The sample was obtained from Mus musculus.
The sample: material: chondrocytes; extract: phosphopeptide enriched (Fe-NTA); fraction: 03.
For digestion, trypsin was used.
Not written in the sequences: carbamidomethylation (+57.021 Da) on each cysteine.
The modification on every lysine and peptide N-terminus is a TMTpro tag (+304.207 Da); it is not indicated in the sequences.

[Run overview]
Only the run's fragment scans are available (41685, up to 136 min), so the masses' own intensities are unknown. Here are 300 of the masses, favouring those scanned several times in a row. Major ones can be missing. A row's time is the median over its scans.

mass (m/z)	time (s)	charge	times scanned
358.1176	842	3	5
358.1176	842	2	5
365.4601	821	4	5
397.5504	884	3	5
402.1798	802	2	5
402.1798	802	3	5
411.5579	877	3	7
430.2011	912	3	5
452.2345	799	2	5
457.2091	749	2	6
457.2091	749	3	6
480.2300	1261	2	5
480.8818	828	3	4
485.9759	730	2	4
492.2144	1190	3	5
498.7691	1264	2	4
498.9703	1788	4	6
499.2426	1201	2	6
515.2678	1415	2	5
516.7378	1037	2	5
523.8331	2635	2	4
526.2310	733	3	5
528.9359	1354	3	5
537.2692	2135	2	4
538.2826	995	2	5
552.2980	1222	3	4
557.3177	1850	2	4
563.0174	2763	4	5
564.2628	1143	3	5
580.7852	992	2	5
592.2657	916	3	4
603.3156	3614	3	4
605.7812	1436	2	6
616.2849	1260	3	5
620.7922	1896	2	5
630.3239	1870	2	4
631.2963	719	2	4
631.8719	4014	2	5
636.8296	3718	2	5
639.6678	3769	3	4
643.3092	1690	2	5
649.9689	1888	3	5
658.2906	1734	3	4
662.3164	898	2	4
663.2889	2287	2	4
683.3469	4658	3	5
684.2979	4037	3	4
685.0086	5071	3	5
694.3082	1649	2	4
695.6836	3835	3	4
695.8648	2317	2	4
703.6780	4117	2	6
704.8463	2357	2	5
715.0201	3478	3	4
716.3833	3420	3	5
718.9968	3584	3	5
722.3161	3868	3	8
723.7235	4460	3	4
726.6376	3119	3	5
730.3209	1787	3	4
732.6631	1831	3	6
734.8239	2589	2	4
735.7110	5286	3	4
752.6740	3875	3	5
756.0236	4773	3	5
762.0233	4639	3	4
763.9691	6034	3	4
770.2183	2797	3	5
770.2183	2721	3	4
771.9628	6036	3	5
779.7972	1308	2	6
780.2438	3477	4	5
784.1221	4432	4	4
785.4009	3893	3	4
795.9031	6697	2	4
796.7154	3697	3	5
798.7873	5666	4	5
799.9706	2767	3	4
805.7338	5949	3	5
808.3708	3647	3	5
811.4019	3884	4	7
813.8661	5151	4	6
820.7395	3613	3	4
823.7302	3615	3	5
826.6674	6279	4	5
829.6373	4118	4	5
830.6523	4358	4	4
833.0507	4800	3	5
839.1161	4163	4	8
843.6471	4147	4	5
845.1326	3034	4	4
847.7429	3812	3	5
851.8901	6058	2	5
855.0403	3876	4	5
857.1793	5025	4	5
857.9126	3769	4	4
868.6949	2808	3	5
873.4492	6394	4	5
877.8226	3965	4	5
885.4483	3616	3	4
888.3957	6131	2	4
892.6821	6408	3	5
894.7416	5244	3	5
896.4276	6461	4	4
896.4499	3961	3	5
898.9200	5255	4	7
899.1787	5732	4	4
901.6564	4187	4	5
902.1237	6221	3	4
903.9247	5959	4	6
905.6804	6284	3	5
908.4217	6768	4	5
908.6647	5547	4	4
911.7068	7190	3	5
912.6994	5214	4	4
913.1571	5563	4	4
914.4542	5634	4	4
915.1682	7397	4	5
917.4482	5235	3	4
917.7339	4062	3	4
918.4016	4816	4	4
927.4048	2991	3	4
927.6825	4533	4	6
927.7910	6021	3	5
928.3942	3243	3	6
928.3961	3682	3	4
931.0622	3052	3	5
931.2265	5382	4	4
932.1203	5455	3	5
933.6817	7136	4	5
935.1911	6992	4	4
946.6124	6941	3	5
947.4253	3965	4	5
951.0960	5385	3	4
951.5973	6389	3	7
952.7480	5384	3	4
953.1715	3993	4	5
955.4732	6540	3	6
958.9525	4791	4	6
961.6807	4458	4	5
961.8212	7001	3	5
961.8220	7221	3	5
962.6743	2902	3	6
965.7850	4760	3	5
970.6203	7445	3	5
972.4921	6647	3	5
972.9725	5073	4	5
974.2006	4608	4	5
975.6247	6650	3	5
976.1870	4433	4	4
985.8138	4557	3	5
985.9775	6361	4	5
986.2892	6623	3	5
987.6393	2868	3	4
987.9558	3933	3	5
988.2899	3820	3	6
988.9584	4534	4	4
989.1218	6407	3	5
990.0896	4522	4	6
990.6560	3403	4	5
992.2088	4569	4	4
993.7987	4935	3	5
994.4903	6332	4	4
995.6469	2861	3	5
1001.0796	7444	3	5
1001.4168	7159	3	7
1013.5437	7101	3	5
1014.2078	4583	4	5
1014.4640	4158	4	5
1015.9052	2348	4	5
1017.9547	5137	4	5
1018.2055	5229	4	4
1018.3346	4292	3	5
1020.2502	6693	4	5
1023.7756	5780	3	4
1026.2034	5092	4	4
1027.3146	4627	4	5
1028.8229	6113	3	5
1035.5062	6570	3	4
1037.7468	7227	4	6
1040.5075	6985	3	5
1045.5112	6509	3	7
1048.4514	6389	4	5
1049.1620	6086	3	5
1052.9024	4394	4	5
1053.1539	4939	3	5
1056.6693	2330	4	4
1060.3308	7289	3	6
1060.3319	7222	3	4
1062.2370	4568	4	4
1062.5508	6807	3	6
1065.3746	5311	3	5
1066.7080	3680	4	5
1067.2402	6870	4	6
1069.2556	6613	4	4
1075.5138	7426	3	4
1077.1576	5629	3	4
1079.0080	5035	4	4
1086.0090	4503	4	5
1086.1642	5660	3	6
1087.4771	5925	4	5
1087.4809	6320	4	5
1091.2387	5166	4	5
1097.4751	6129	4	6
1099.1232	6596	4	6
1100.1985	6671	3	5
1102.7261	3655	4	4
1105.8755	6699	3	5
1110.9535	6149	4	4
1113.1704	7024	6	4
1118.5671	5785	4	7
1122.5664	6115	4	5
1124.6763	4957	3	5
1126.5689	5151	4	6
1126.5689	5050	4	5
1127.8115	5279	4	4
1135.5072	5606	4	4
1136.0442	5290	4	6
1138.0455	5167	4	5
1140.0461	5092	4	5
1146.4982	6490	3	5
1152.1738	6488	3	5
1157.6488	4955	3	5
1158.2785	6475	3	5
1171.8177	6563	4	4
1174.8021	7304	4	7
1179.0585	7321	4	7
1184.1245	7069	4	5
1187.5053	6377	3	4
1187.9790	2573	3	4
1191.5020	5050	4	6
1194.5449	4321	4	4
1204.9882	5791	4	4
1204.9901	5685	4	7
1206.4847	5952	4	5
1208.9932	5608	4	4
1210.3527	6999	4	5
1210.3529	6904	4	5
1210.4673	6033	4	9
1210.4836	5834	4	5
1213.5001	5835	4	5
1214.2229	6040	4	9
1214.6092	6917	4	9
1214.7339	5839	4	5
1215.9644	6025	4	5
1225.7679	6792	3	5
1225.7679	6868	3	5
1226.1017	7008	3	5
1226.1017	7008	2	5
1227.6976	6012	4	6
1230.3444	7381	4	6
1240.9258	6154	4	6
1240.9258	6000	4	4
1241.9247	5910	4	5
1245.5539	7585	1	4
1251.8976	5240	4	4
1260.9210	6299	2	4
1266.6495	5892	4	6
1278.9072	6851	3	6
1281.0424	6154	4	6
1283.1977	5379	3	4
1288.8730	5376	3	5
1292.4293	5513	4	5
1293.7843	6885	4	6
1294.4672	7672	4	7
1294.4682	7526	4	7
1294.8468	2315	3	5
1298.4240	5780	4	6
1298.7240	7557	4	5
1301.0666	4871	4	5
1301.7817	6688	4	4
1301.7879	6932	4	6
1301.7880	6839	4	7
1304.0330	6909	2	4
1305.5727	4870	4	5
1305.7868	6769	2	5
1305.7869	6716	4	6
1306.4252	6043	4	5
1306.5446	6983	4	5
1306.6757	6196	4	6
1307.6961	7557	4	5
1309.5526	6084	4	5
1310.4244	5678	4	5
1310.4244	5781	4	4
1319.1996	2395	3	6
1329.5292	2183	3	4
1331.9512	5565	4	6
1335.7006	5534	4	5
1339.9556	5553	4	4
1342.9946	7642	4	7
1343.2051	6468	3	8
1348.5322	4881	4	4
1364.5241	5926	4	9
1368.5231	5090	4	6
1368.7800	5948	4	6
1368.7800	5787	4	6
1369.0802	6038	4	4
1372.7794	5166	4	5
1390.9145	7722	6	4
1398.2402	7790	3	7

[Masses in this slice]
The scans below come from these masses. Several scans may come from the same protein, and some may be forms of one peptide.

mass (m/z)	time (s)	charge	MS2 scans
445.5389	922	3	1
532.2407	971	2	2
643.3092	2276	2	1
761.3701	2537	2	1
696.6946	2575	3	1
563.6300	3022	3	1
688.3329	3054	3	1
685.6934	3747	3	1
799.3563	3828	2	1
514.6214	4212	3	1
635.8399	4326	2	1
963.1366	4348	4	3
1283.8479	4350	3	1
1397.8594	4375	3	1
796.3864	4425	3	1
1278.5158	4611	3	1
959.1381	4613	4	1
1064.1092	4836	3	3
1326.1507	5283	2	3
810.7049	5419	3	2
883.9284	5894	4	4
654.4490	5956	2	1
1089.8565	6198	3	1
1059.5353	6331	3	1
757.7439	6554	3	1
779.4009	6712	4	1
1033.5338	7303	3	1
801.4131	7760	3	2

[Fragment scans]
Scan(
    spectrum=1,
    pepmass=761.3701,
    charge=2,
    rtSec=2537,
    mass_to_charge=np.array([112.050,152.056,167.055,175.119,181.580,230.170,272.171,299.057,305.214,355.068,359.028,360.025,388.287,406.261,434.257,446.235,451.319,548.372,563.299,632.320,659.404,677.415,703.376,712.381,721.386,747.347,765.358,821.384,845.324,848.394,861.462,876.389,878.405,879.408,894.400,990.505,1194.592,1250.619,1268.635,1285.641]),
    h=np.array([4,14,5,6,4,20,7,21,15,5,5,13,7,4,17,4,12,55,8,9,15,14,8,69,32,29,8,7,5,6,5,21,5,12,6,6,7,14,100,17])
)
Assignments: y1 +K (451.319), y2 +P (548.372), y3 +E (677.415), b1 +E (434.257), b2 +E (563.299), b4 +S[Phospho]D (845.324), y3-H2O (659.404), y5-H3PO4 (861.462), y6-H3PO4 (990.505), b3-H3PO4 (632.320), b4-H3PO4 (747.347), b5-H3PO4 (876.389), a1 (406.261), p-H3PO4++ (712.381), intact tag (305.214)
Top hit: EES[Phospho]DEPK (99%)

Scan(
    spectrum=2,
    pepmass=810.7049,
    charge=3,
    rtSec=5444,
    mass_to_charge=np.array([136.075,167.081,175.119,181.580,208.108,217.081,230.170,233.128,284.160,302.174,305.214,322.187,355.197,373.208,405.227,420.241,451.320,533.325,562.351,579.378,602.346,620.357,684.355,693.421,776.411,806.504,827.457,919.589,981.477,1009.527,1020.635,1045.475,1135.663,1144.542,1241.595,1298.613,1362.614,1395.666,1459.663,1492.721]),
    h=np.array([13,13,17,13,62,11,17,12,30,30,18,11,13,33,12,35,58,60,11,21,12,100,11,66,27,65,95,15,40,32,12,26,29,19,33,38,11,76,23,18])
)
Assignments: y1 +R (175.119), y2 +F (322.187), y8 (1045.475), y11 +GPY (1362.614), y12 +P (1459.663), b1 +D (420.241), b2 +L (533.325), b3 +S (620.357), y8-CH4SO (981.477), y9-CH4SO (1144.542), y10-CH4SO (1241.595), y11-CH4SO (1298.613), y12-CH4SO (1395.666), y13-CH4SO (1492.721), b3-H2O (602.346), b5-H3PO4 (776.411), imm(Y) (136.075), intact tag (305.214)
Top hit: DLSSS[Phospho]PPGPYGQEM[Oxidation]YVFR (80%); alternatively DLSS[Phospho]SPPGPYGQEM[Oxidation]YVFR (20%)
These differ only in where the modification sits.

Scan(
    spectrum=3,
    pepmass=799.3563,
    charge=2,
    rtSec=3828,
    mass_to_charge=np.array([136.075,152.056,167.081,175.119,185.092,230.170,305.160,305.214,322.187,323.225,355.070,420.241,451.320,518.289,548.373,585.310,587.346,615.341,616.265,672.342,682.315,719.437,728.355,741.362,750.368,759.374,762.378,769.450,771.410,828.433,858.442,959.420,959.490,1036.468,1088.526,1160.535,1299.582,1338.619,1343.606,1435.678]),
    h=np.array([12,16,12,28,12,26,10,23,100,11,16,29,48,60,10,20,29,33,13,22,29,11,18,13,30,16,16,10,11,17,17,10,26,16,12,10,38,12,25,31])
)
Assignments: y1 +R (175.119), y2 +F (322.187), y6 (682.315), b1 +D (420.241), y2-NH3 (305.160), p-H3PO4++ (750.368), intact tag (305.214)
Top hit: DITS[Phospho]DTSGDFR (55%); alternatively DIT[Phospho]SDTSGDFR (30%)
These differ only in where the modification sits.

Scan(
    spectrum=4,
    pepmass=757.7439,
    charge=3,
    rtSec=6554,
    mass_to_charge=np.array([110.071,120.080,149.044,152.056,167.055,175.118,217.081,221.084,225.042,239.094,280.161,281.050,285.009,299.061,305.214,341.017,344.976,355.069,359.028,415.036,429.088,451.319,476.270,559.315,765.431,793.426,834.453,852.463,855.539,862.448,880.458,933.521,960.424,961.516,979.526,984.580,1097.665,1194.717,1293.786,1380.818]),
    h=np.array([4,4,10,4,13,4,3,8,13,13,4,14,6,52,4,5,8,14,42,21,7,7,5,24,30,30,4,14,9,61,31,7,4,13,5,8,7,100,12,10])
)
Assignments: y1 +R (175.118), y8 (855.539), y9 +E (984.580), y10 +L (1097.665), y11 +P (1194.717), y12 +V (1293.786), y13 +S (1380.818), b4-H3PO4 (559.315), b6-H3PO4 (793.426), b7-H3PO4 (880.458), b7-H2O (960.424), b8-H3PO4 (979.526), imm(H) (110.071), intact tag (305.214)
Top hit: AGS[Phospho]GPHSVPLEVNLAILGR (90%)

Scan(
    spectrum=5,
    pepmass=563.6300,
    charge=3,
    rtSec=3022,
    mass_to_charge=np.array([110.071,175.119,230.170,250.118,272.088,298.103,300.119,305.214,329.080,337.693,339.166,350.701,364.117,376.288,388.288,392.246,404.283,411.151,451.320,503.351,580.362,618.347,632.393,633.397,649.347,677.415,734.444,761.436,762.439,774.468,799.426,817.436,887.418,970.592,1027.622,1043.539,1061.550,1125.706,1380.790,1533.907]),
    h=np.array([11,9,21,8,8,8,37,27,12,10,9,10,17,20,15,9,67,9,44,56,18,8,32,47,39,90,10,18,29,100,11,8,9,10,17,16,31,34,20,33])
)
Assignments: y1 +K (451.320), y2 +E (580.362), y3 +P (677.415), y4 +P (774.468), b1 +S (392.246), b4-H3PO4 (649.347), b6-H3PO4 (817.436), intact tag (305.214)
Top hit: SSTS[Phospho]PAPPEK (65%); alternatively SS[Phospho]TSPAPPEK (20%); alternatively SST[Phospho]SPAPPEK (15%)
These differ only in where the modification sits.

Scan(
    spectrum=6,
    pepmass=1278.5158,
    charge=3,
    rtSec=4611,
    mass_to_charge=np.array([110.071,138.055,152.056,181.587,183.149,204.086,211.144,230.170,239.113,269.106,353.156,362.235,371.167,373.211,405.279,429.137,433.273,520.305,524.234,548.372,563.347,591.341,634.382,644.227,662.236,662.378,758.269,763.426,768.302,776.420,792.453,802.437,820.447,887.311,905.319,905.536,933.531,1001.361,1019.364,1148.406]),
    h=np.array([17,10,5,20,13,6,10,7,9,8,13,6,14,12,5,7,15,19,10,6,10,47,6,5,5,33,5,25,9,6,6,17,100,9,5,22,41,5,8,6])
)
Assignments: y3 +HTN (371.167), y5 +CM (662.236), y7 +EN (905.319), y8 +N (1019.364), y9 +E (1148.406), b1 +G (362.235), b2 +A (433.273), b3 +S (520.305), b4 +A (591.341), b5 +A (662.378), b6 +T (763.426), b7 +G (820.447), b8 +I (933.531), y3-H2O (353.156), y5-H2O (644.227), y6-H2O (758.269), y7-H2O (887.311), y8-H2O (1001.361), b7-H2O (802.437), a2 (405.279), a4 (563.347), a5 (634.382), a7 (792.453), a8 (905.536), internal IP-CO (183.149), internal IP (211.144), internal HT (239.113), internal MH (269.106), internal CMH (429.137), imm(H) (110.071)
Top hit: GASAATGIPLES[Phospho]DEDSNDNDNDLENENCMHTN (45%); alternatively GASAATGIPLESDEDS[Phospho]NDNDNDLENENCMHTN (40%)
These differ only in where the modification sits.

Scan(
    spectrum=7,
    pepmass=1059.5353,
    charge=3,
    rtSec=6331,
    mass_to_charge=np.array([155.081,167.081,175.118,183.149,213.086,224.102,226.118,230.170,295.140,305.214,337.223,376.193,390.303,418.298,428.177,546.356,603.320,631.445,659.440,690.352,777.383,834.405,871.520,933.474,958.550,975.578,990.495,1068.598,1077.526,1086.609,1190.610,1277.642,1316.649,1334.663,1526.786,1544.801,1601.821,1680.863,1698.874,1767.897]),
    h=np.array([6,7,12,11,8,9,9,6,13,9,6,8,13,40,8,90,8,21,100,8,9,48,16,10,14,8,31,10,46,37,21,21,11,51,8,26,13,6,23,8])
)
Assignments: y1 +R (175.118), y3 +SN (376.193), y6 +GGL (603.320), y7 +S (690.352), y8 +S (777.383), y9 +G (834.405), y10 +V (933.474), y11 +G (990.495), y12 +S (1077.526), y13 +L (1190.610), y14 +S (1277.642), y15 +G (1334.663), y17 +PL (1544.801), y18 +G (1601.821), y19 +P (1698.874), b1 +I (418.298), b2 +Q (546.356), b3 +I (659.440), b5 +PD (871.520), b6 +S (958.550), b7 +Q (1086.609), y15-H2O (1316.649), y17-H2O (1526.786), y19-H2O (1680.863), y20-H3PO4 (1767.897), b7-H2O (1068.598), a1 (390.303), a3 (631.445), internal PG (155.081), internal PD (213.086), internal QP (226.118), internal PDSQ (428.177), intact tag (305.214)
Top hit: IQIPDSQPQS[Phospho]PGPLGSLSGVGSSGGLSNR (99%)

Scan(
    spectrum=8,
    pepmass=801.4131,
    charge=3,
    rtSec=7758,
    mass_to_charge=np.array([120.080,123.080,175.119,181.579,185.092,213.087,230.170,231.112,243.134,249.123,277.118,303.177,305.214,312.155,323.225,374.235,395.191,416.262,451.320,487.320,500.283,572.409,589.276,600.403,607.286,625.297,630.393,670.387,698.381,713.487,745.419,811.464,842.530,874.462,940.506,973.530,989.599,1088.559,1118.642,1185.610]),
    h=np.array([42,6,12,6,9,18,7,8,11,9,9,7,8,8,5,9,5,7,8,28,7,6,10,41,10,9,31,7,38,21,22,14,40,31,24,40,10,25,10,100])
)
Assignments: y1 +R (175.119), y2 +Q (303.177), y3 +L (416.262), y5 +TL (630.393), y6 +D (745.419), y7 +E (874.462), y8 +V (973.530), y9 +D (1088.559), y10 +P (1185.610), b3 +S[Phospho]LL (698.381), b4 +L (811.464), b5 +E (940.506), b2-H3PO4 (487.320), b3-H3PO4 (600.403), b4-H3PO4 (713.487), b5-H3PO4 (842.530), b6-H3PO4 (989.599), b7-H3PO4 (1118.642), a3 (670.387), internal PD-CO (185.092), internal PD (213.087), internal LE (243.134), internal EF-CO (249.123), internal EF (277.118), internal PDV (312.155), imm(F) (120.080), intact tag (305.214)
Top hit: S[Phospho]LLLEFEPDVEDTLLQR with an M+1 precursor (99%)

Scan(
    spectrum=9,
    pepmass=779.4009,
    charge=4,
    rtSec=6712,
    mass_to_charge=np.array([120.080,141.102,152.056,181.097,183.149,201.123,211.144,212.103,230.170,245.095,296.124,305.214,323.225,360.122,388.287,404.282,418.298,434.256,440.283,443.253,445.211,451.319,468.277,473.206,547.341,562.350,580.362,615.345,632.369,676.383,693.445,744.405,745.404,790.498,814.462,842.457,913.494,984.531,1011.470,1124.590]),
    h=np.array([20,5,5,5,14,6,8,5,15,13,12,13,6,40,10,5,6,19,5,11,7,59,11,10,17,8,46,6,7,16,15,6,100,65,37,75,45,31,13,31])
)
Assignments: y1 +K (451.319), y2 +E (580.362), y3 +L (693.445), y4 +P (790.498), b1 +E (434.256), b2 +L (547.341), b3 +E (676.383), b6 +S[Phospho]PA (1011.470), y2-H2O (562.350), b4-H3PO4 (745.404), b5-H3PO4 (842.457), b6-H3PO4 (913.494), b7-H3PO4 (984.531), internal PL-CO (183.149), internal SL (201.123), internal PL (211.144), internal PM[Oxidation] (245.095), internal PM[Oxidation]D (360.122), internal PM[Oxidation]DL (473.206), intact tag (305.214)
Top hit: ELES[Phospho]PAAASLLAPM[Oxidation]DLGEEPLEK (99%)

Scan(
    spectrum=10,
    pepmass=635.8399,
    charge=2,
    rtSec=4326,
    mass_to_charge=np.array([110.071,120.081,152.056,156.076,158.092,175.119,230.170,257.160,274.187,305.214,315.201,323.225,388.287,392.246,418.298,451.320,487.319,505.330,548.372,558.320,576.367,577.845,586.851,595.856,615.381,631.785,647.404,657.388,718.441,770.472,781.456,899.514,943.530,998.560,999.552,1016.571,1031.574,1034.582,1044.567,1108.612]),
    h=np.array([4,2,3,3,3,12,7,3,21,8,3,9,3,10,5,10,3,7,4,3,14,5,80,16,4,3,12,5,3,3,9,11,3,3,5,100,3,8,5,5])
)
Assignments: y1 +R (175.119), y2 +V (274.187), y5 +VLE (615.381), b1 +S (392.246), y1-NH3 (158.092), y2-NH3 (257.160), y7-H3PO4 (781.456), b3-H3PO4 (558.320), b4-H3PO4 (657.388), b5-H3PO4 (770.472), b6-H3PO4 (899.514), p-H3PO4++ (586.851), intact tag (305.214)
Top hit: SPS[Phospho]VLEVR (95%)

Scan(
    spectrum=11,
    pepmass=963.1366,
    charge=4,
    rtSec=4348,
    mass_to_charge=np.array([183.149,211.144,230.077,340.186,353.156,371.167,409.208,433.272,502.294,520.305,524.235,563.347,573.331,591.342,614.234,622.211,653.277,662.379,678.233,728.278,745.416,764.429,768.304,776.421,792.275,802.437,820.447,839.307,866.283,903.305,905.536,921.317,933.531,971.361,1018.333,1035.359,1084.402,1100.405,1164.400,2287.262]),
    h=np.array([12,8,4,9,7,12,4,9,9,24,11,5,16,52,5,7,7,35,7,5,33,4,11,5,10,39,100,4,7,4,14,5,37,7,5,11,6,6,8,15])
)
Assignments: y3 +HTN (371.167), y5 +CM[Oxidation] (678.233), y6 +N (792.275), y7 +E (921.317), y8 +N (1035.359), y9 +E (1164.400), b2 +GA (433.272), b3 +S (520.305), b4 +A (591.342), b5 +A (662.379), b7 +TG (820.447), b8 +I (933.531), y3-H2O (353.156), y5-CH4SO (614.234), y6-CH4SO (728.278), y7-H2O (903.305), y8-CH4SO (971.361), y8-NH3 (1018.333), y9-CH4SO (1100.405), b3-H2O (502.294), b4-H2O (573.331), b6-H2O (745.416), b7-H2O (802.437), a4 (563.347), a8 (905.536), internal IP-CO (183.149), internal IP (211.144), internal ND (230.077), internal PLE (340.186), internal PLES[Phospho]D (622.211)
Top hit: GASAATGIPLES[Phospho]DEDSNDNDNDLENENCM[Oxidation]HTN (45%); alternatively GASAATGIPLESDEDS[Phospho]NDNDNDLENENCM[Oxidation]HTN (45%)
These differ only in where the modification sits.

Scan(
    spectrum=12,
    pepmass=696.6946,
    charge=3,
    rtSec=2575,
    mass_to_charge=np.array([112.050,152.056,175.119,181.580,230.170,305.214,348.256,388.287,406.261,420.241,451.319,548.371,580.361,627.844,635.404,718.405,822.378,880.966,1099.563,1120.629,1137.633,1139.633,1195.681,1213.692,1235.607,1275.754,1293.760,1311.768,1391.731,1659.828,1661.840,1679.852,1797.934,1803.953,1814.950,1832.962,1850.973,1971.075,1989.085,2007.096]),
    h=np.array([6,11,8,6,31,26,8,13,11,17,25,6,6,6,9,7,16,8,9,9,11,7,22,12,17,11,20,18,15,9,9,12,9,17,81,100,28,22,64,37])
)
Assignments: y1 +K (451.319), y2 +E (580.361), b1 +D (420.241), b5 (822.378), b6++ +K (627.844), intact tag (305.214)
Top hit: DASEDKSS[Phospho]EK (50%); alternatively DASEDKS[Phospho]SEK (40%)
These differ only in where the modification sits.

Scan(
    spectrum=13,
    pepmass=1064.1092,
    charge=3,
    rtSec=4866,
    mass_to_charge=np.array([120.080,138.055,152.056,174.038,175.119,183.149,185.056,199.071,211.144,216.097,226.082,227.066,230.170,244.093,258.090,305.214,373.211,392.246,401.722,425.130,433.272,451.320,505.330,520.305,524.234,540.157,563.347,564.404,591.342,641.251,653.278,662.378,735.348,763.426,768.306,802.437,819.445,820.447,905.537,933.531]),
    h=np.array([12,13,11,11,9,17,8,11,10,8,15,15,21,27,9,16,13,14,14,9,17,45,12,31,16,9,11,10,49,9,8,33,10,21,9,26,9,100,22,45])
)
Assignments: b2 +GA (433.272), b3 +S (520.305), b4 +A (591.342), b5 +A (662.378), b6 +T (763.426), b7 +G (820.447), b8 +I (933.531), y2-H2O (244.093), b7-H2O (802.437), a4 (563.347), a8 (905.537), internal IP-CO (183.149), internal IP (211.144), intact tag (305.214)
Top hit: GASAATGIPLESDEDS[Phospho]NDNDNDLENEN (50%); alternatively GASAATGIPLES[Phospho]DEDSNDNDNDLENEN (40%)
These differ only in where the modification sits.

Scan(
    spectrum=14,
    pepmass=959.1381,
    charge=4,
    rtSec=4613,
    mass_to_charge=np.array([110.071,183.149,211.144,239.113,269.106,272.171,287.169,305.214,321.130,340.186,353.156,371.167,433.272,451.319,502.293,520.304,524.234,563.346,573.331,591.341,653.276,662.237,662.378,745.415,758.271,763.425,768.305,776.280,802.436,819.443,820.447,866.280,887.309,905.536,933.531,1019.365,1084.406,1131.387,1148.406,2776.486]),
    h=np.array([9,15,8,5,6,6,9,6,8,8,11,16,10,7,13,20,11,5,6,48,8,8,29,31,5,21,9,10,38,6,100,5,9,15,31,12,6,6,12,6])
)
Assignments: y3 +HTN (371.167), y5 +CM (662.237), y6 +N (776.280), y8 +NE (1019.365), y9 +E (1148.406), b2 +GA (433.272), b3 +S (520.304), b4 +A (591.341), b5 +A (662.378), b6 +T (763.425), b7 +G (820.447), b8 +I (933.531), y3-H2O (353.156), y6-H2O (758.271), y7-H2O (887.309), y9-NH3 (1131.387), b3-H2O (502.293), b4-H2O (573.331), b6-H2O (745.415), b7-H2O (802.436), a4 (563.346), a8 (905.536), internal IP-CO (183.149), internal IP (211.144), internal HT (239.113), internal MH (269.106), internal PLE (340.186), imm(H) (110.071), intact tag (305.214)
Top hit: GASAATGIPLES[Phospho]DEDSNDNDNDLENENCMHTN (75%); alternatively GASAATGIPLESDEDS[Phospho]NDNDNDLENENCMHTN (15%)
These differ only in where the modification sits.

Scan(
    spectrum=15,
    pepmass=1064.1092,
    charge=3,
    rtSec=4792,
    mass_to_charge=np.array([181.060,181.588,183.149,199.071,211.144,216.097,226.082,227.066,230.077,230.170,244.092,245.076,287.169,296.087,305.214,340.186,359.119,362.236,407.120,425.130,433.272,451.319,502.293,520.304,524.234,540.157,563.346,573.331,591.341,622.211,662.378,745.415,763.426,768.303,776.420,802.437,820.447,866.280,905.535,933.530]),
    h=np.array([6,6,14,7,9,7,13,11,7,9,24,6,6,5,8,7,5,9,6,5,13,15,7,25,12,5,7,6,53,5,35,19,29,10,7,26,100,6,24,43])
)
Assignments: b1 +G (362.236), b2 +A (433.272), b3 +S (520.304), b4 +A (591.341), b5 +A (662.378), b6 +T (763.426), b7 +G (820.447), b8 +I (933.530), y2-H2O (244.092), y2-NH3 (245.076), y3-NH3 (359.119), b3-H2O (502.293), b4-H2O (573.331), b6-H2O (745.415), b7-H2O (802.437), a4 (563.346), a8 (905.535), internal IP-CO (183.149), internal IP (211.144), internal ND (230.077), internal PLE (340.186), intact tag (305.214)
Top hit: GASAATGIPLESDEDS[Phospho]NDNDNDLENEN (50%); alternatively GASAATGIPLES[Phospho]DEDSNDNDNDLENEN (40%)
These differ only in where the modification sits.

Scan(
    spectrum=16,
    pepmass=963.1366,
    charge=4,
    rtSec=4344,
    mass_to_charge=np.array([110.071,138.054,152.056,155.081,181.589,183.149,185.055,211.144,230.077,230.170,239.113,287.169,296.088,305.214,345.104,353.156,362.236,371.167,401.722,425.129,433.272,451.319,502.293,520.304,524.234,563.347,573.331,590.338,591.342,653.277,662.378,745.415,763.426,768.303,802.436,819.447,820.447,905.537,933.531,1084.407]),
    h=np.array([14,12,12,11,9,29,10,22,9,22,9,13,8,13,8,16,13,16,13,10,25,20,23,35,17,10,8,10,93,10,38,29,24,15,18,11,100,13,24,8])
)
Assignments: y3 +HTN (371.167), b1 +G (362.236), b2 +A (433.272), b3 +S (520.304), b4 +A (591.342), b5 +A (662.378), b6 +T (763.426), b7 +G (820.447), b8 +I (933.531), y3-H2O (353.156), b3-H2O (502.293), b4-H2O (573.331), b6-H2O (745.415), b7-H2O (802.436), a4 (563.347), a8 (905.537), internal IP-CO (183.149), internal IP (211.144), internal ND (230.077), internal HT (239.113), internal DND (345.104), imm(H) (110.071), intact tag (305.214)
Top hit: GASAATGIPLES[Phospho]DEDSNDNDNDLENENCM[Oxidation]HTN (40%); alternatively GASAATGIPLESDEDS[Phospho]NDNDNDLENENCM[Oxidation]HTN (40%); alternatively GASAATGIPLESDEDSNDNDNDLENENCM[Oxidation]HT[Phospho]N (10%)
These differ only in where the modification sits.

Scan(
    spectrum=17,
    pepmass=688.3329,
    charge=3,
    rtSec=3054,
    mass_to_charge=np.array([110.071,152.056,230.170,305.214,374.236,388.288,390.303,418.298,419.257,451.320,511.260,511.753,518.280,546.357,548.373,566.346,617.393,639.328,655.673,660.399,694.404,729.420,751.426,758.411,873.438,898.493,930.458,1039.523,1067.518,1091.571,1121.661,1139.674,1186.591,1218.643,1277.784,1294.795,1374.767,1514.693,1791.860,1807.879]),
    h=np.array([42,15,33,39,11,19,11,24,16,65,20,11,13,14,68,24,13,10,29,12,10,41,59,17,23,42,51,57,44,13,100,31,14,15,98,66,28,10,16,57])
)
Assignments: y1 +K (451.320), y2 +D (566.346), y3 +Q (694.404), y4 +G (751.426), y5 +F (898.493), y6++ +H (518.280), b1 +N (419.257), b5-H3PO4 (758.411), b6-H3PO4 (873.438), b7-H3PO4 (930.458), b8-H3PO4 (1067.518), b12-H3PO4 (1514.693), p-H3PO4+++ (655.673), imm(H) (110.071), intact tag (305.214)
Top hit: NVS[Phospho]GNN[Deamidated]GHFGQDK (90%)

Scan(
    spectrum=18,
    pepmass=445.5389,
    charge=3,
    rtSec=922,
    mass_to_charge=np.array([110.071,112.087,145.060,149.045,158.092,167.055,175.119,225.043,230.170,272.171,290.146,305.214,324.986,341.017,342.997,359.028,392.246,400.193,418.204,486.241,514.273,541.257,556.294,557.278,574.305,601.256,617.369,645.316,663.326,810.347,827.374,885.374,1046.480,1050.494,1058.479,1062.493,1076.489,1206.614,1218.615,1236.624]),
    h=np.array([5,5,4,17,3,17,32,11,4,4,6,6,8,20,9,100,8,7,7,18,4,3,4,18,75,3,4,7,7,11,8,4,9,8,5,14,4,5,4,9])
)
Assignments: y1 +R (175.119), y2 +D (290.146), y5 +AGR (574.305), b1 +S (392.246), y1-NH3 (158.092), y4-NH3 (486.241), y5-H2O (556.294), y5-NH3 (557.278), b4-H3PO4 (663.326), b8-H3PO4 (1062.493), internal DAGR (400.193), imm(R-NH3) (112.087), intact tag (305.214)
Top hit: SS[Phospho]SDAGRDR (60%); alternatively SSS[Phospho]DAGRDR (35%)
These differ only in where the modification sits.

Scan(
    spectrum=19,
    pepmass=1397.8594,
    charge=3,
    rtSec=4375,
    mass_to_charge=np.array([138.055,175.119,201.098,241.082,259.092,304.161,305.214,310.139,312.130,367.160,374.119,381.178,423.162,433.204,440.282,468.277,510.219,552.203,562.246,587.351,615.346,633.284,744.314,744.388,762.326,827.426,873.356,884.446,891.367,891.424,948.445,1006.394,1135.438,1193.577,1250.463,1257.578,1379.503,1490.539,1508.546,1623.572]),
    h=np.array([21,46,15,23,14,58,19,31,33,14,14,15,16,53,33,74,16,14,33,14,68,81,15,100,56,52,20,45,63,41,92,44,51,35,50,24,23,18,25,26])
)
Assignments: y1 +R (175.119), y2 +E (304.161), y3 +E (433.204), y4 +E (562.246), y5 +A (633.284), y6 +E (762.326), y7 +E (891.367), y8 +D (1006.394), y9 +E (1135.438), y10 +D (1250.463), y11 +E (1379.503), y12 +E (1508.546), y13 +D (1623.572), b1 +Y (468.277), b2 +F (615.346), b3 +E (744.388), b4 +M[Oxidation] (891.424), b5 +G (948.445), b8 +PPD (1257.578), y6-H2O (744.314), y7-H2O (873.356), y12-H2O (1490.539), b4-CH4SO (827.426), b5-CH4SO (884.446), b8-CH4SO (1193.577), a1 (440.282), a2 (587.351), internal EE-H2O (241.082), internal EE (259.092), internal PPD (310.139), internal GPPD (367.160), internal EED (374.119), internal PPDA (381.178), internal PPDAE (510.219), intact tag (305.214)
Top hit: YFEM[Oxidation]GPPDAEEEEGS[Phospho]GQGEEDEEDEDEEAEEER (99%)

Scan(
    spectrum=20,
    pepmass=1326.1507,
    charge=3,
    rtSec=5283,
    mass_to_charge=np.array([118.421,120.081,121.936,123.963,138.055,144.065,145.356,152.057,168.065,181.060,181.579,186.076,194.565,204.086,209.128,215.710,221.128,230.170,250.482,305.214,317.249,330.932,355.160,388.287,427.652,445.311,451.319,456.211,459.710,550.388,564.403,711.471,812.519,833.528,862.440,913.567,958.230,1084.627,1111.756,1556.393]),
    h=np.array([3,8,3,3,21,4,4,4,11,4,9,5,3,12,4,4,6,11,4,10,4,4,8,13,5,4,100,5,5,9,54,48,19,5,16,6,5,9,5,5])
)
Assignments: none
Top hit: no confident match

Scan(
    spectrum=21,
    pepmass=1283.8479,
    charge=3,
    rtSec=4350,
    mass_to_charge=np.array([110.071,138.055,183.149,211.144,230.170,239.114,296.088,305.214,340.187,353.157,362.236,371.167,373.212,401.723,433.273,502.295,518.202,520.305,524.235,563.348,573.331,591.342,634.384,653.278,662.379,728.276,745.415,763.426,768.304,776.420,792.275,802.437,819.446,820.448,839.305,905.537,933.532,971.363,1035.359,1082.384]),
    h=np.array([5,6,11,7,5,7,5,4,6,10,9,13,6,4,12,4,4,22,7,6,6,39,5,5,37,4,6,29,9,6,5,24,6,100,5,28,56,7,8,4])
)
Assignments: y3 +HTN (371.167), y4 +M[Oxidation] (518.202), y6 +NC (792.275), y8 +NE (1035.359), b1 +G (362.236), b2 +A (433.273), b3 +S (520.305), b4 +A (591.342), b5 +A (662.379), b6 +T (763.426), b7 +G (820.448), b8 +I (933.532), y3-H2O (353.157), y6-CH4SO (728.276), y8-CH4SO (971.363), b3-H2O (502.295), b4-H2O (573.331), b6-H2O (745.415), b7-H2O (802.437), a4 (563.348), a5 (634.384), a8 (905.537), internal IP-CO (183.149), internal IP (211.144), internal HT (239.114), internal PLE (340.187), imm(H) (110.071), intact tag (305.214)
Top hit: GASAATGIPLES[Phospho]DEDSNDNDNDLENENCM[Oxidation]HTN (50%); alternatively GASAATGIPLESDEDS[Phospho]NDNDNDLENENCM[Oxidation]HTN (40%)
These differ only in where the modification sits.

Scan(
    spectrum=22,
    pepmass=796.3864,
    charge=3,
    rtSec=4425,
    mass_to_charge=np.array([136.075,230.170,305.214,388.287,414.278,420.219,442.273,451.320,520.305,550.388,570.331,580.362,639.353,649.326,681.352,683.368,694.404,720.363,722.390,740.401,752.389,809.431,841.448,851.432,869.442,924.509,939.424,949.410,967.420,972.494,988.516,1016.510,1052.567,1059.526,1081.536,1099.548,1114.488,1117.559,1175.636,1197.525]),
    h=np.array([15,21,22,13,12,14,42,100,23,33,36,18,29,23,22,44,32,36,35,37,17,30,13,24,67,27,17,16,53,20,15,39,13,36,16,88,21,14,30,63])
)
Assignments: y1 +K (451.320), y2 +E (580.362), y3 +N (694.404), y4 +D (809.431), y5 +Y (972.494), y6 +S (1059.526), b1 +H (442.273), b2 +Q (570.331), b5 +S[Phospho]TE (967.420), b6 +F (1114.488), b3-H3PO4 (639.353), b4-H3PO4 (740.401), b5-H3PO4 (869.442), b5-H2O (949.410), b6-H3PO4 (1016.510), b7-H3PO4 (1117.559), b7-H2O (1197.525), a1 (414.278), a5 (939.424), imm(Y) (136.075), intact tag (305.214)
Top hit: HQS[Phospho]TEFTISYDNEK (90%); alternatively HQST[Phospho]EFTISYDNEK (5%)
These differ only in where the modification sits.

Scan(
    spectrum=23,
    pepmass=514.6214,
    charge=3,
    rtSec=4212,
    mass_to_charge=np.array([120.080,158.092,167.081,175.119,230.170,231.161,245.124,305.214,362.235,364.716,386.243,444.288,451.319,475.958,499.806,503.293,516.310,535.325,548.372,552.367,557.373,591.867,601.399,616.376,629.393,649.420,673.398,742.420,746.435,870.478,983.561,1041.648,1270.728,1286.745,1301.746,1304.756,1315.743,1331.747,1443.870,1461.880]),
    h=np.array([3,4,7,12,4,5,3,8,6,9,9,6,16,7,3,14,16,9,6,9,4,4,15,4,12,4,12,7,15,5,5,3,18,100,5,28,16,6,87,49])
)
Assignments: y1 +R (175.119), y5 (503.293), y6 +L (616.376), y7 +G (673.398), b1++ +R (231.161), y1-NH3 (158.092), y2-NH3 (245.124), y8-H3PO4 (742.420), y9-H3PO4 (870.478), y10-H3PO4 (983.561), b2-NH3 (557.373), b4-H3PO4++ (386.243), b7-H3PO4++ (499.806), b8-H3PO4++ (535.325), b9-H3PO4++ (591.867), intact tag (305.214)
Top hit: RIQS[Phospho]GLGALSR (99%)

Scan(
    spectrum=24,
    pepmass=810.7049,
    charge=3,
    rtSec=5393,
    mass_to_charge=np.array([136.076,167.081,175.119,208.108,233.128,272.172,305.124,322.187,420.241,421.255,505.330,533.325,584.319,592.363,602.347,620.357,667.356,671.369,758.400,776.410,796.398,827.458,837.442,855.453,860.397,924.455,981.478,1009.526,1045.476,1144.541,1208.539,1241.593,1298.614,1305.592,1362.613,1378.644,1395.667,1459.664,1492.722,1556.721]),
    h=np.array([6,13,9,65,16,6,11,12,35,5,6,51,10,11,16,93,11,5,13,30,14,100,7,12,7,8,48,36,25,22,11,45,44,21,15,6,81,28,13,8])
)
Assignments: y1 +R (175.119), y2 +F (322.187), y3 +V (421.255), y4 +Y (584.319), y6 +EM[Oxidation] (860.397), y8 +GQ (1045.476), y9 +Y (1208.539), y10 +P (1305.592), y11 +G (1362.613), y12 +P (1459.664), y13 +P (1556.721), b1 +D (420.241), b2 +L (533.325), b3 +S (620.357), y5-CH4SO (667.356), y6-CH4SO (796.398), y7-CH4SO (924.455), y8-CH4SO (981.478), y9-CH4SO (1144.541), y10-CH4SO (1241.593), y11-CH4SO (1298.614), y12-CH4SO (1395.667), y13-CH4SO (1492.722), b3-H2O (602.347), b5-H3PO4 (776.410), a2 (505.330), a3 (592.363), imm(Y) (136.076)
Top hit: DLSSS[Phospho]PPGPYGQEM[Oxidation]YVFR (80%); alternatively DLSS[Phospho]SPPGPYGQEM[Oxidation]YVFR (15%)
These differ only in where the modification sits.

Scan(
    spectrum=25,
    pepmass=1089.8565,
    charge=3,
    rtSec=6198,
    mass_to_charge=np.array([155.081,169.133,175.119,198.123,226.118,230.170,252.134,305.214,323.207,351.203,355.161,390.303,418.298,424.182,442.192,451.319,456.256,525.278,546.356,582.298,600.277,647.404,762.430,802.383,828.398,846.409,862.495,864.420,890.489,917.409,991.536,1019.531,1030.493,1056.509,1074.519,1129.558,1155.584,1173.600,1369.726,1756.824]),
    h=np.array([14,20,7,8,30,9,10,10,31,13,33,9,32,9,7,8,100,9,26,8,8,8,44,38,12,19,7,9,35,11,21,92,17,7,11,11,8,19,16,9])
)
Assignments: y1 +R (175.119), y4 +PPS (456.256), b1 +L (418.298), b2 +Q (546.356), b3 +T (647.404), b4 +D (762.430), b5 +Q (890.489), b6 +E (1019.531), b8 +PG (1173.600), b10 +PV (1369.726), y5-H3PO4 (525.278), y8-H3PO4 (846.409), y10-H3PO4 (1074.519), a1 (390.303), a5 (862.495), a6 (991.536), internal PG (155.081), internal PQ-CO (198.123), internal PQ (226.118), internal PGP (252.134), internal PGPV (351.203), internal QEP (355.161), internal PQES (442.192), intact tag (305.214)
Top hit: LQTDQEPGPVPQESWVLDGYTS[Phospho]PPSR (98%)

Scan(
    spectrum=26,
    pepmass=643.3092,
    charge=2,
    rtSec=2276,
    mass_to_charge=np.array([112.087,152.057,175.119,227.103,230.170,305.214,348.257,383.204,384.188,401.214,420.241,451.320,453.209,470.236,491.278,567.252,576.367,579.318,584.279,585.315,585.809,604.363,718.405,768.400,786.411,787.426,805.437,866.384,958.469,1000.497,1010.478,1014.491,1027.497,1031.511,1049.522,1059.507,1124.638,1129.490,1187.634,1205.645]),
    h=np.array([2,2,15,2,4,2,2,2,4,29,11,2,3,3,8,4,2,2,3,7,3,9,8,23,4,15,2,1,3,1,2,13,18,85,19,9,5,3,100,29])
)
Assignments: y1 +R (175.119), y3 +PE (401.214), y7 (866.384), b1 +D (420.241), b2 +A (491.278), b3 +I (604.363), b4 +N (718.405), y3-H2O (383.204), y3-NH3 (384.188), y4-H3PO4 (470.236), y5-H3PO4 (584.279), y7-H3PO4 (768.400), b5-H3PO4 (787.426), a3 (576.367), imm(R-NH3) (112.087), intact tag (305.214)
Top hit: DAINS[Phospho]PER (99%)

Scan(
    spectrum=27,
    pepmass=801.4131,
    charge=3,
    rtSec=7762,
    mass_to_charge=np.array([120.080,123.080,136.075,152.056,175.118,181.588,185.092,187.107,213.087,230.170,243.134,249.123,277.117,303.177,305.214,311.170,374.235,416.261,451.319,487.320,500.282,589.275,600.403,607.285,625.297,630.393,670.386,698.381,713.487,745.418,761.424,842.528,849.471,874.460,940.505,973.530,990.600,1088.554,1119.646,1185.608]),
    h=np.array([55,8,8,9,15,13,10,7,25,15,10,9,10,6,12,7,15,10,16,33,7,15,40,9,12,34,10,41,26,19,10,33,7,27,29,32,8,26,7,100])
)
Assignments: y1 +R (175.118), y2 +Q (303.177), y3 +L (416.261), y5 +TL (630.393), y6 +D (745.418), y7 +E (874.460), y8 +V (973.530), y9 +D (1088.554), y10 +P (1185.608), b3 +S[Phospho]LL (698.381), b5 +LE (940.505), b2-H3PO4 (487.320), b3-H3PO4 (600.403), b4-H3PO4 (713.487), b5-H3PO4 (842.528), a3 (670.386), internal PD-CO (185.092), internal PD (213.087), internal LE (243.134), internal EF-CO (249.123), internal EF (277.117), imm(F) (120.080), intact tag (305.214)
Top hit: S[Phospho]LLLEFEPDVEDTLLQR with an M+1 precursor (99%)

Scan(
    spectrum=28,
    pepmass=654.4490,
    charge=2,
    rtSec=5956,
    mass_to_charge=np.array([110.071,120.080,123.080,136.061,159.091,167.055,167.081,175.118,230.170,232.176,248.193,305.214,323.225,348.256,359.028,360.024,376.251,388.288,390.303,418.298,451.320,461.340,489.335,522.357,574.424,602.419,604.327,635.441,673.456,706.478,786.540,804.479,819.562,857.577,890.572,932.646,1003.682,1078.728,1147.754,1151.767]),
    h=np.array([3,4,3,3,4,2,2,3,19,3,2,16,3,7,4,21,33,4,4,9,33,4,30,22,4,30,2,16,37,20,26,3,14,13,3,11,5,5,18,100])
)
Assignments: y1 +K (451.320), y2 +A (522.357), y3 +L (635.441), y4 +A (706.478), y5 +L (819.562), y6 +L (932.646), b1 +A (376.251), b2 +L (489.335), b3 +L (602.419), b4 +A (673.456), b5 +L (786.540), b6 +A (857.577), a1 (348.256), a2 (461.340), a3 (574.424), intact tag (305.214)
Top hit: ALLALAK (99%)

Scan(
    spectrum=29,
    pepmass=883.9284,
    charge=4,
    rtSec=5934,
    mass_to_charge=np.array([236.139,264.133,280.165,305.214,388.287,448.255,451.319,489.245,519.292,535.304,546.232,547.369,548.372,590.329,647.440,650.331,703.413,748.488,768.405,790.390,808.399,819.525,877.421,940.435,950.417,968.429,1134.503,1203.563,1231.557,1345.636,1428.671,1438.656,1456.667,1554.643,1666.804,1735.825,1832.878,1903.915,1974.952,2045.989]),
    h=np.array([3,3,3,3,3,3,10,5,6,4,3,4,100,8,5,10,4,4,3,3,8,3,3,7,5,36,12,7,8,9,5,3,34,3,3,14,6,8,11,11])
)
Assignments: y1 +K (451.319), y2 +P (548.372), y3 +V (647.440), y4 +T (748.488), y5 +A (819.525), b2 +TE (535.304), b3 +N[Deamidated] (650.331), b5 +GT (808.399), b6 +C (968.429), b5-H2O (790.390), b6-H2O (950.417), b8-H2O (1134.503), b9-H2O (1231.557), b11-H2O (1456.667), b13-H2O (1666.804), a6 (940.435), internal PLS[Phospho]PA (546.232), intact tag (305.214)
Top hit: TEN[Deamidated]GTCPSPPQPLS[Phospho]PAAALGS[Phospho]GSAATVPK (90%)

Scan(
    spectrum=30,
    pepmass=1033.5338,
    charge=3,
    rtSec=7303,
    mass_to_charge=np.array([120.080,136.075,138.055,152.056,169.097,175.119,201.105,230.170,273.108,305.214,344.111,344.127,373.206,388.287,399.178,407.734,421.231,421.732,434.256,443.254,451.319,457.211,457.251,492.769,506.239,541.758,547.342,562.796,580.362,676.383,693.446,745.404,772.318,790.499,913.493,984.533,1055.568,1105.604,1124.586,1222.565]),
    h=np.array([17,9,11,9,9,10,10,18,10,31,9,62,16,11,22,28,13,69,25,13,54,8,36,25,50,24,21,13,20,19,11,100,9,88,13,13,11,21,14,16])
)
Compared with scan 9, this peptide measures about 15.99 Da lighter. Recurring here: that scan's b1, b2, b3, y1, y2, y3 and y4.
Assignments: y1 +K (451.319), y2 +E (580.362), y3 +L (693.446), y4 +P (790.499), y7 +GEE (1105.604), b1 +E (434.256), b2 +L (547.342), b3 +E (676.383), b4-H3PO4 (745.404), b6-H3PO4 (913.493), b7-H3PO4 (984.533), b8-H3PO4 (1055.568), b9-H2O (1222.565), internal PA (169.097), internal PMD (344.127), internal PMDL (457.211), intact tag (305.214)
Top hit: ELES[Phospho]PAAASLLAPMDLGEEPLEK (99%)

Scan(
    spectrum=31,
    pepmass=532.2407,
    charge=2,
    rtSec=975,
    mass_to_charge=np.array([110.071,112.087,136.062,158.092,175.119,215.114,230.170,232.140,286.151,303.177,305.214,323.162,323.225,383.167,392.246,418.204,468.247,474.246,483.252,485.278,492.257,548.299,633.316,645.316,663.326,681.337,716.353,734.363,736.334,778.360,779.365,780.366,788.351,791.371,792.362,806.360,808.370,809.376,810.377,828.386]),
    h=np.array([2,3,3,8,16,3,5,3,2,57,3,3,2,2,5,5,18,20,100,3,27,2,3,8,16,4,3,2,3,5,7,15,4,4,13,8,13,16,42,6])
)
Assignments: y1 +R (175.119), y2 +G (232.140), y3 +A (303.177), y4 +D (418.204), b1 +S (392.246), y1-NH3 (158.092), y2-NH3 (215.114), y3-NH3 (286.151), b3-H3PO4 (548.299), b4-H3PO4 (663.326), b5-H3PO4 (734.363), p-H3PO4++ (483.252), imm(R-NH3) (112.087), intact tag (305.214)
Top hit: SSS[Phospho]DAGR (55%); alternatively SS[Phospho]SDAGR (45%)
These differ only in where the modification sits.

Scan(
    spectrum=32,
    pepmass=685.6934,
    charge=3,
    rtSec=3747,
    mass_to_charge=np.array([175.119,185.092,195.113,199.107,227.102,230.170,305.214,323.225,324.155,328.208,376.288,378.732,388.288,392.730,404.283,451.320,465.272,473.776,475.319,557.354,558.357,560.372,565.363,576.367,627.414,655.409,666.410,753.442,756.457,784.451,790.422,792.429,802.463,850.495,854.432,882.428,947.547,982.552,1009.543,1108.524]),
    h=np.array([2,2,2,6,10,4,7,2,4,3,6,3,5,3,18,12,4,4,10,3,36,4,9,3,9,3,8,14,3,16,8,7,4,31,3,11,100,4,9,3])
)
Assignments: y1 +K (451.320), y2 +N (565.363), y3 +T (666.410), y4 +S (753.442), y5 +P (850.495), y6 +P (947.547), b1 +V (404.283), b2 +A (475.319), b5 +T[Phospho]PE (882.428), b7 +PE (1108.524), y6-H2O++ (465.272), b3-H3PO4 (558.357), b4-H3PO4 (655.409), b5-H3PO4 (784.451), a1 (376.288), a5 (854.432), internal PS (185.092), internal PP (195.113), internal PE-CO (199.107), internal PE (227.102), internal PEP (324.155), intact tag (305.214)
Top hit: VAT[Phospho]PEPEPPSTNK (99%)

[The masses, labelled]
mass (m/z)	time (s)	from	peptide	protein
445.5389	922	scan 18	SS[Phospho]SDAGRDR (site uncertain)	Nav1
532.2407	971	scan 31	SSS[Phospho]DAGR (site uncertain)	Nav1
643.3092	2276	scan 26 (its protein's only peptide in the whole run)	DAINS[Phospho]PER	Kdm5b (rests on one peptide)
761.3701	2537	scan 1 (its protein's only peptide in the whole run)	EES[Phospho]DEPK	Gnl3 (rests on one peptide)
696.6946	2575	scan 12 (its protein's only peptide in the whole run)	DASEDKSS[Phospho]EK (site uncertain)	Ncbp3 (rests on one peptide)
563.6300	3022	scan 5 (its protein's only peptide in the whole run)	SSTS[Phospho]PAPPEK (site uncertain)	Sp7 (rests on one peptide)
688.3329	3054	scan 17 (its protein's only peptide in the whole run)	NVS[Phospho]GNN[Deamidated]GHFGQDK	Aff2 (rests on one peptide)
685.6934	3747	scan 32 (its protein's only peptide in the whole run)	VAT[Phospho]PEPEPPSTNK	Aff2 (rests on one peptide)
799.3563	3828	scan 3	DITS[Phospho]DTSGDFR (site uncertain)	Anxa1
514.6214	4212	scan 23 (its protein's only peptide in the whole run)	RIQS[Phospho]GLGALSR	Cavin3 (rests on one peptide)
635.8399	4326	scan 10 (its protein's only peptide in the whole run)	SPS[Phospho]VLEVR	Rab3ip (rests on one peptide)
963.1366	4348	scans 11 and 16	GASAATGIPLES[Phospho]DEDSNDNDNDLENENCM[Oxidation]HTN (site uncertain)	Usp15
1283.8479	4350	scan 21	GASAATGIPLES[Phospho]DEDSNDNDNDLENENCM[Oxidation]HTN (site uncertain)	Usp15
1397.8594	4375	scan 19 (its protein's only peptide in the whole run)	YFEM[Oxidation]GPPDAEEEEGS[Phospho]GQGEEDEEDEDEEAEEER	Nisch (rests on one peptide)
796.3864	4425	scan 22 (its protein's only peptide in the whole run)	HQS[Phospho]TEFTISYDNEK (site uncertain)	Dcbld1 (rests on one peptide)
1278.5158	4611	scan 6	GASAATGIPLES[Phospho]DEDSNDNDNDLENENCMHTN (site uncertain)	Usp15
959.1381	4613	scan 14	GASAATGIPLES[Phospho]DEDSNDNDNDLENENCMHTN (site uncertain)	Usp15
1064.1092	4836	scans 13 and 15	GASAATGIPLESDEDS[Phospho]NDNDNDLENEN (site uncertain)	Usp15
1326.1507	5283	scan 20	unknown	-
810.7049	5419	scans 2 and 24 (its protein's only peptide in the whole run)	DLSSS[Phospho]PPGPYGQEM[Oxidation]YVFR (site uncertain)	Prkab2 (rests on one peptide)
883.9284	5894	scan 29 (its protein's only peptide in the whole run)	TEN[Deamidated]GTCPSPPQPLS[Phospho]PAAALGS[Phospho]GSAATVPK	Foxc1 (rests on one peptide)
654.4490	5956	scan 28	ALLALAK	Anxa1 (or a close relative)
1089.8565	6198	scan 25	LQTDQEPGPVPQESWVLDGYTS[Phospho]PPSR	Nav1
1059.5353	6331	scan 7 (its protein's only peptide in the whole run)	IQIPDSQPQS[Phospho]PGPLGSLSGVGSSGGLSNR	Wdr81 (rests on one peptide)
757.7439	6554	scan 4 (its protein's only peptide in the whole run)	AGS[Phospho]GPHSVPLEVNLAILGR	Rasl12 (rests on one peptide)
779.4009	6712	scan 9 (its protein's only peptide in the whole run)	ELES[Phospho]PAAASLLAPM[Oxidation]DLGEEPLEK	Enpp1 (rests on one peptide)
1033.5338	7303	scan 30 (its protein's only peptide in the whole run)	ELES[Phospho]PAAASLLAPMDLGEEPLEK	Enpp1 (rests on one peptide)
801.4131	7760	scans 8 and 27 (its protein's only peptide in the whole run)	S[Phospho]LLLEFEPDVEDTLLQR with an M+1 precursor	Radil (rests on one peptide)

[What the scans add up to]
- Scans 3 and 28: 2 peptides of Annexin A1 (Anxa1, P10107). These scans cover residues 167-177 and 179-185 of its 346 residues. 1 of the peptides could also come from a close relative.
- Scans 6, 11, 13, 14, 15, 16 and 21: 2 peptides of Ubiquitin carboxyl-terminal hydrolase 15 (Usp15, Q8R5H1). These scans cover residues 950-981 of its 981 residues.
- Scans 17 and 32: 2 peptides of AF4/FMR2 family member 2 (Aff2, O55112). These scans cover residues 480-492 and 886-898 of its 1272 residues.
- Scans 18, 25 and 31: 3 peptides of Neuron navigator 1 (Nav1, A0A589P973). These scans cover residues 238-263 and 863-871 of its 2098 residues.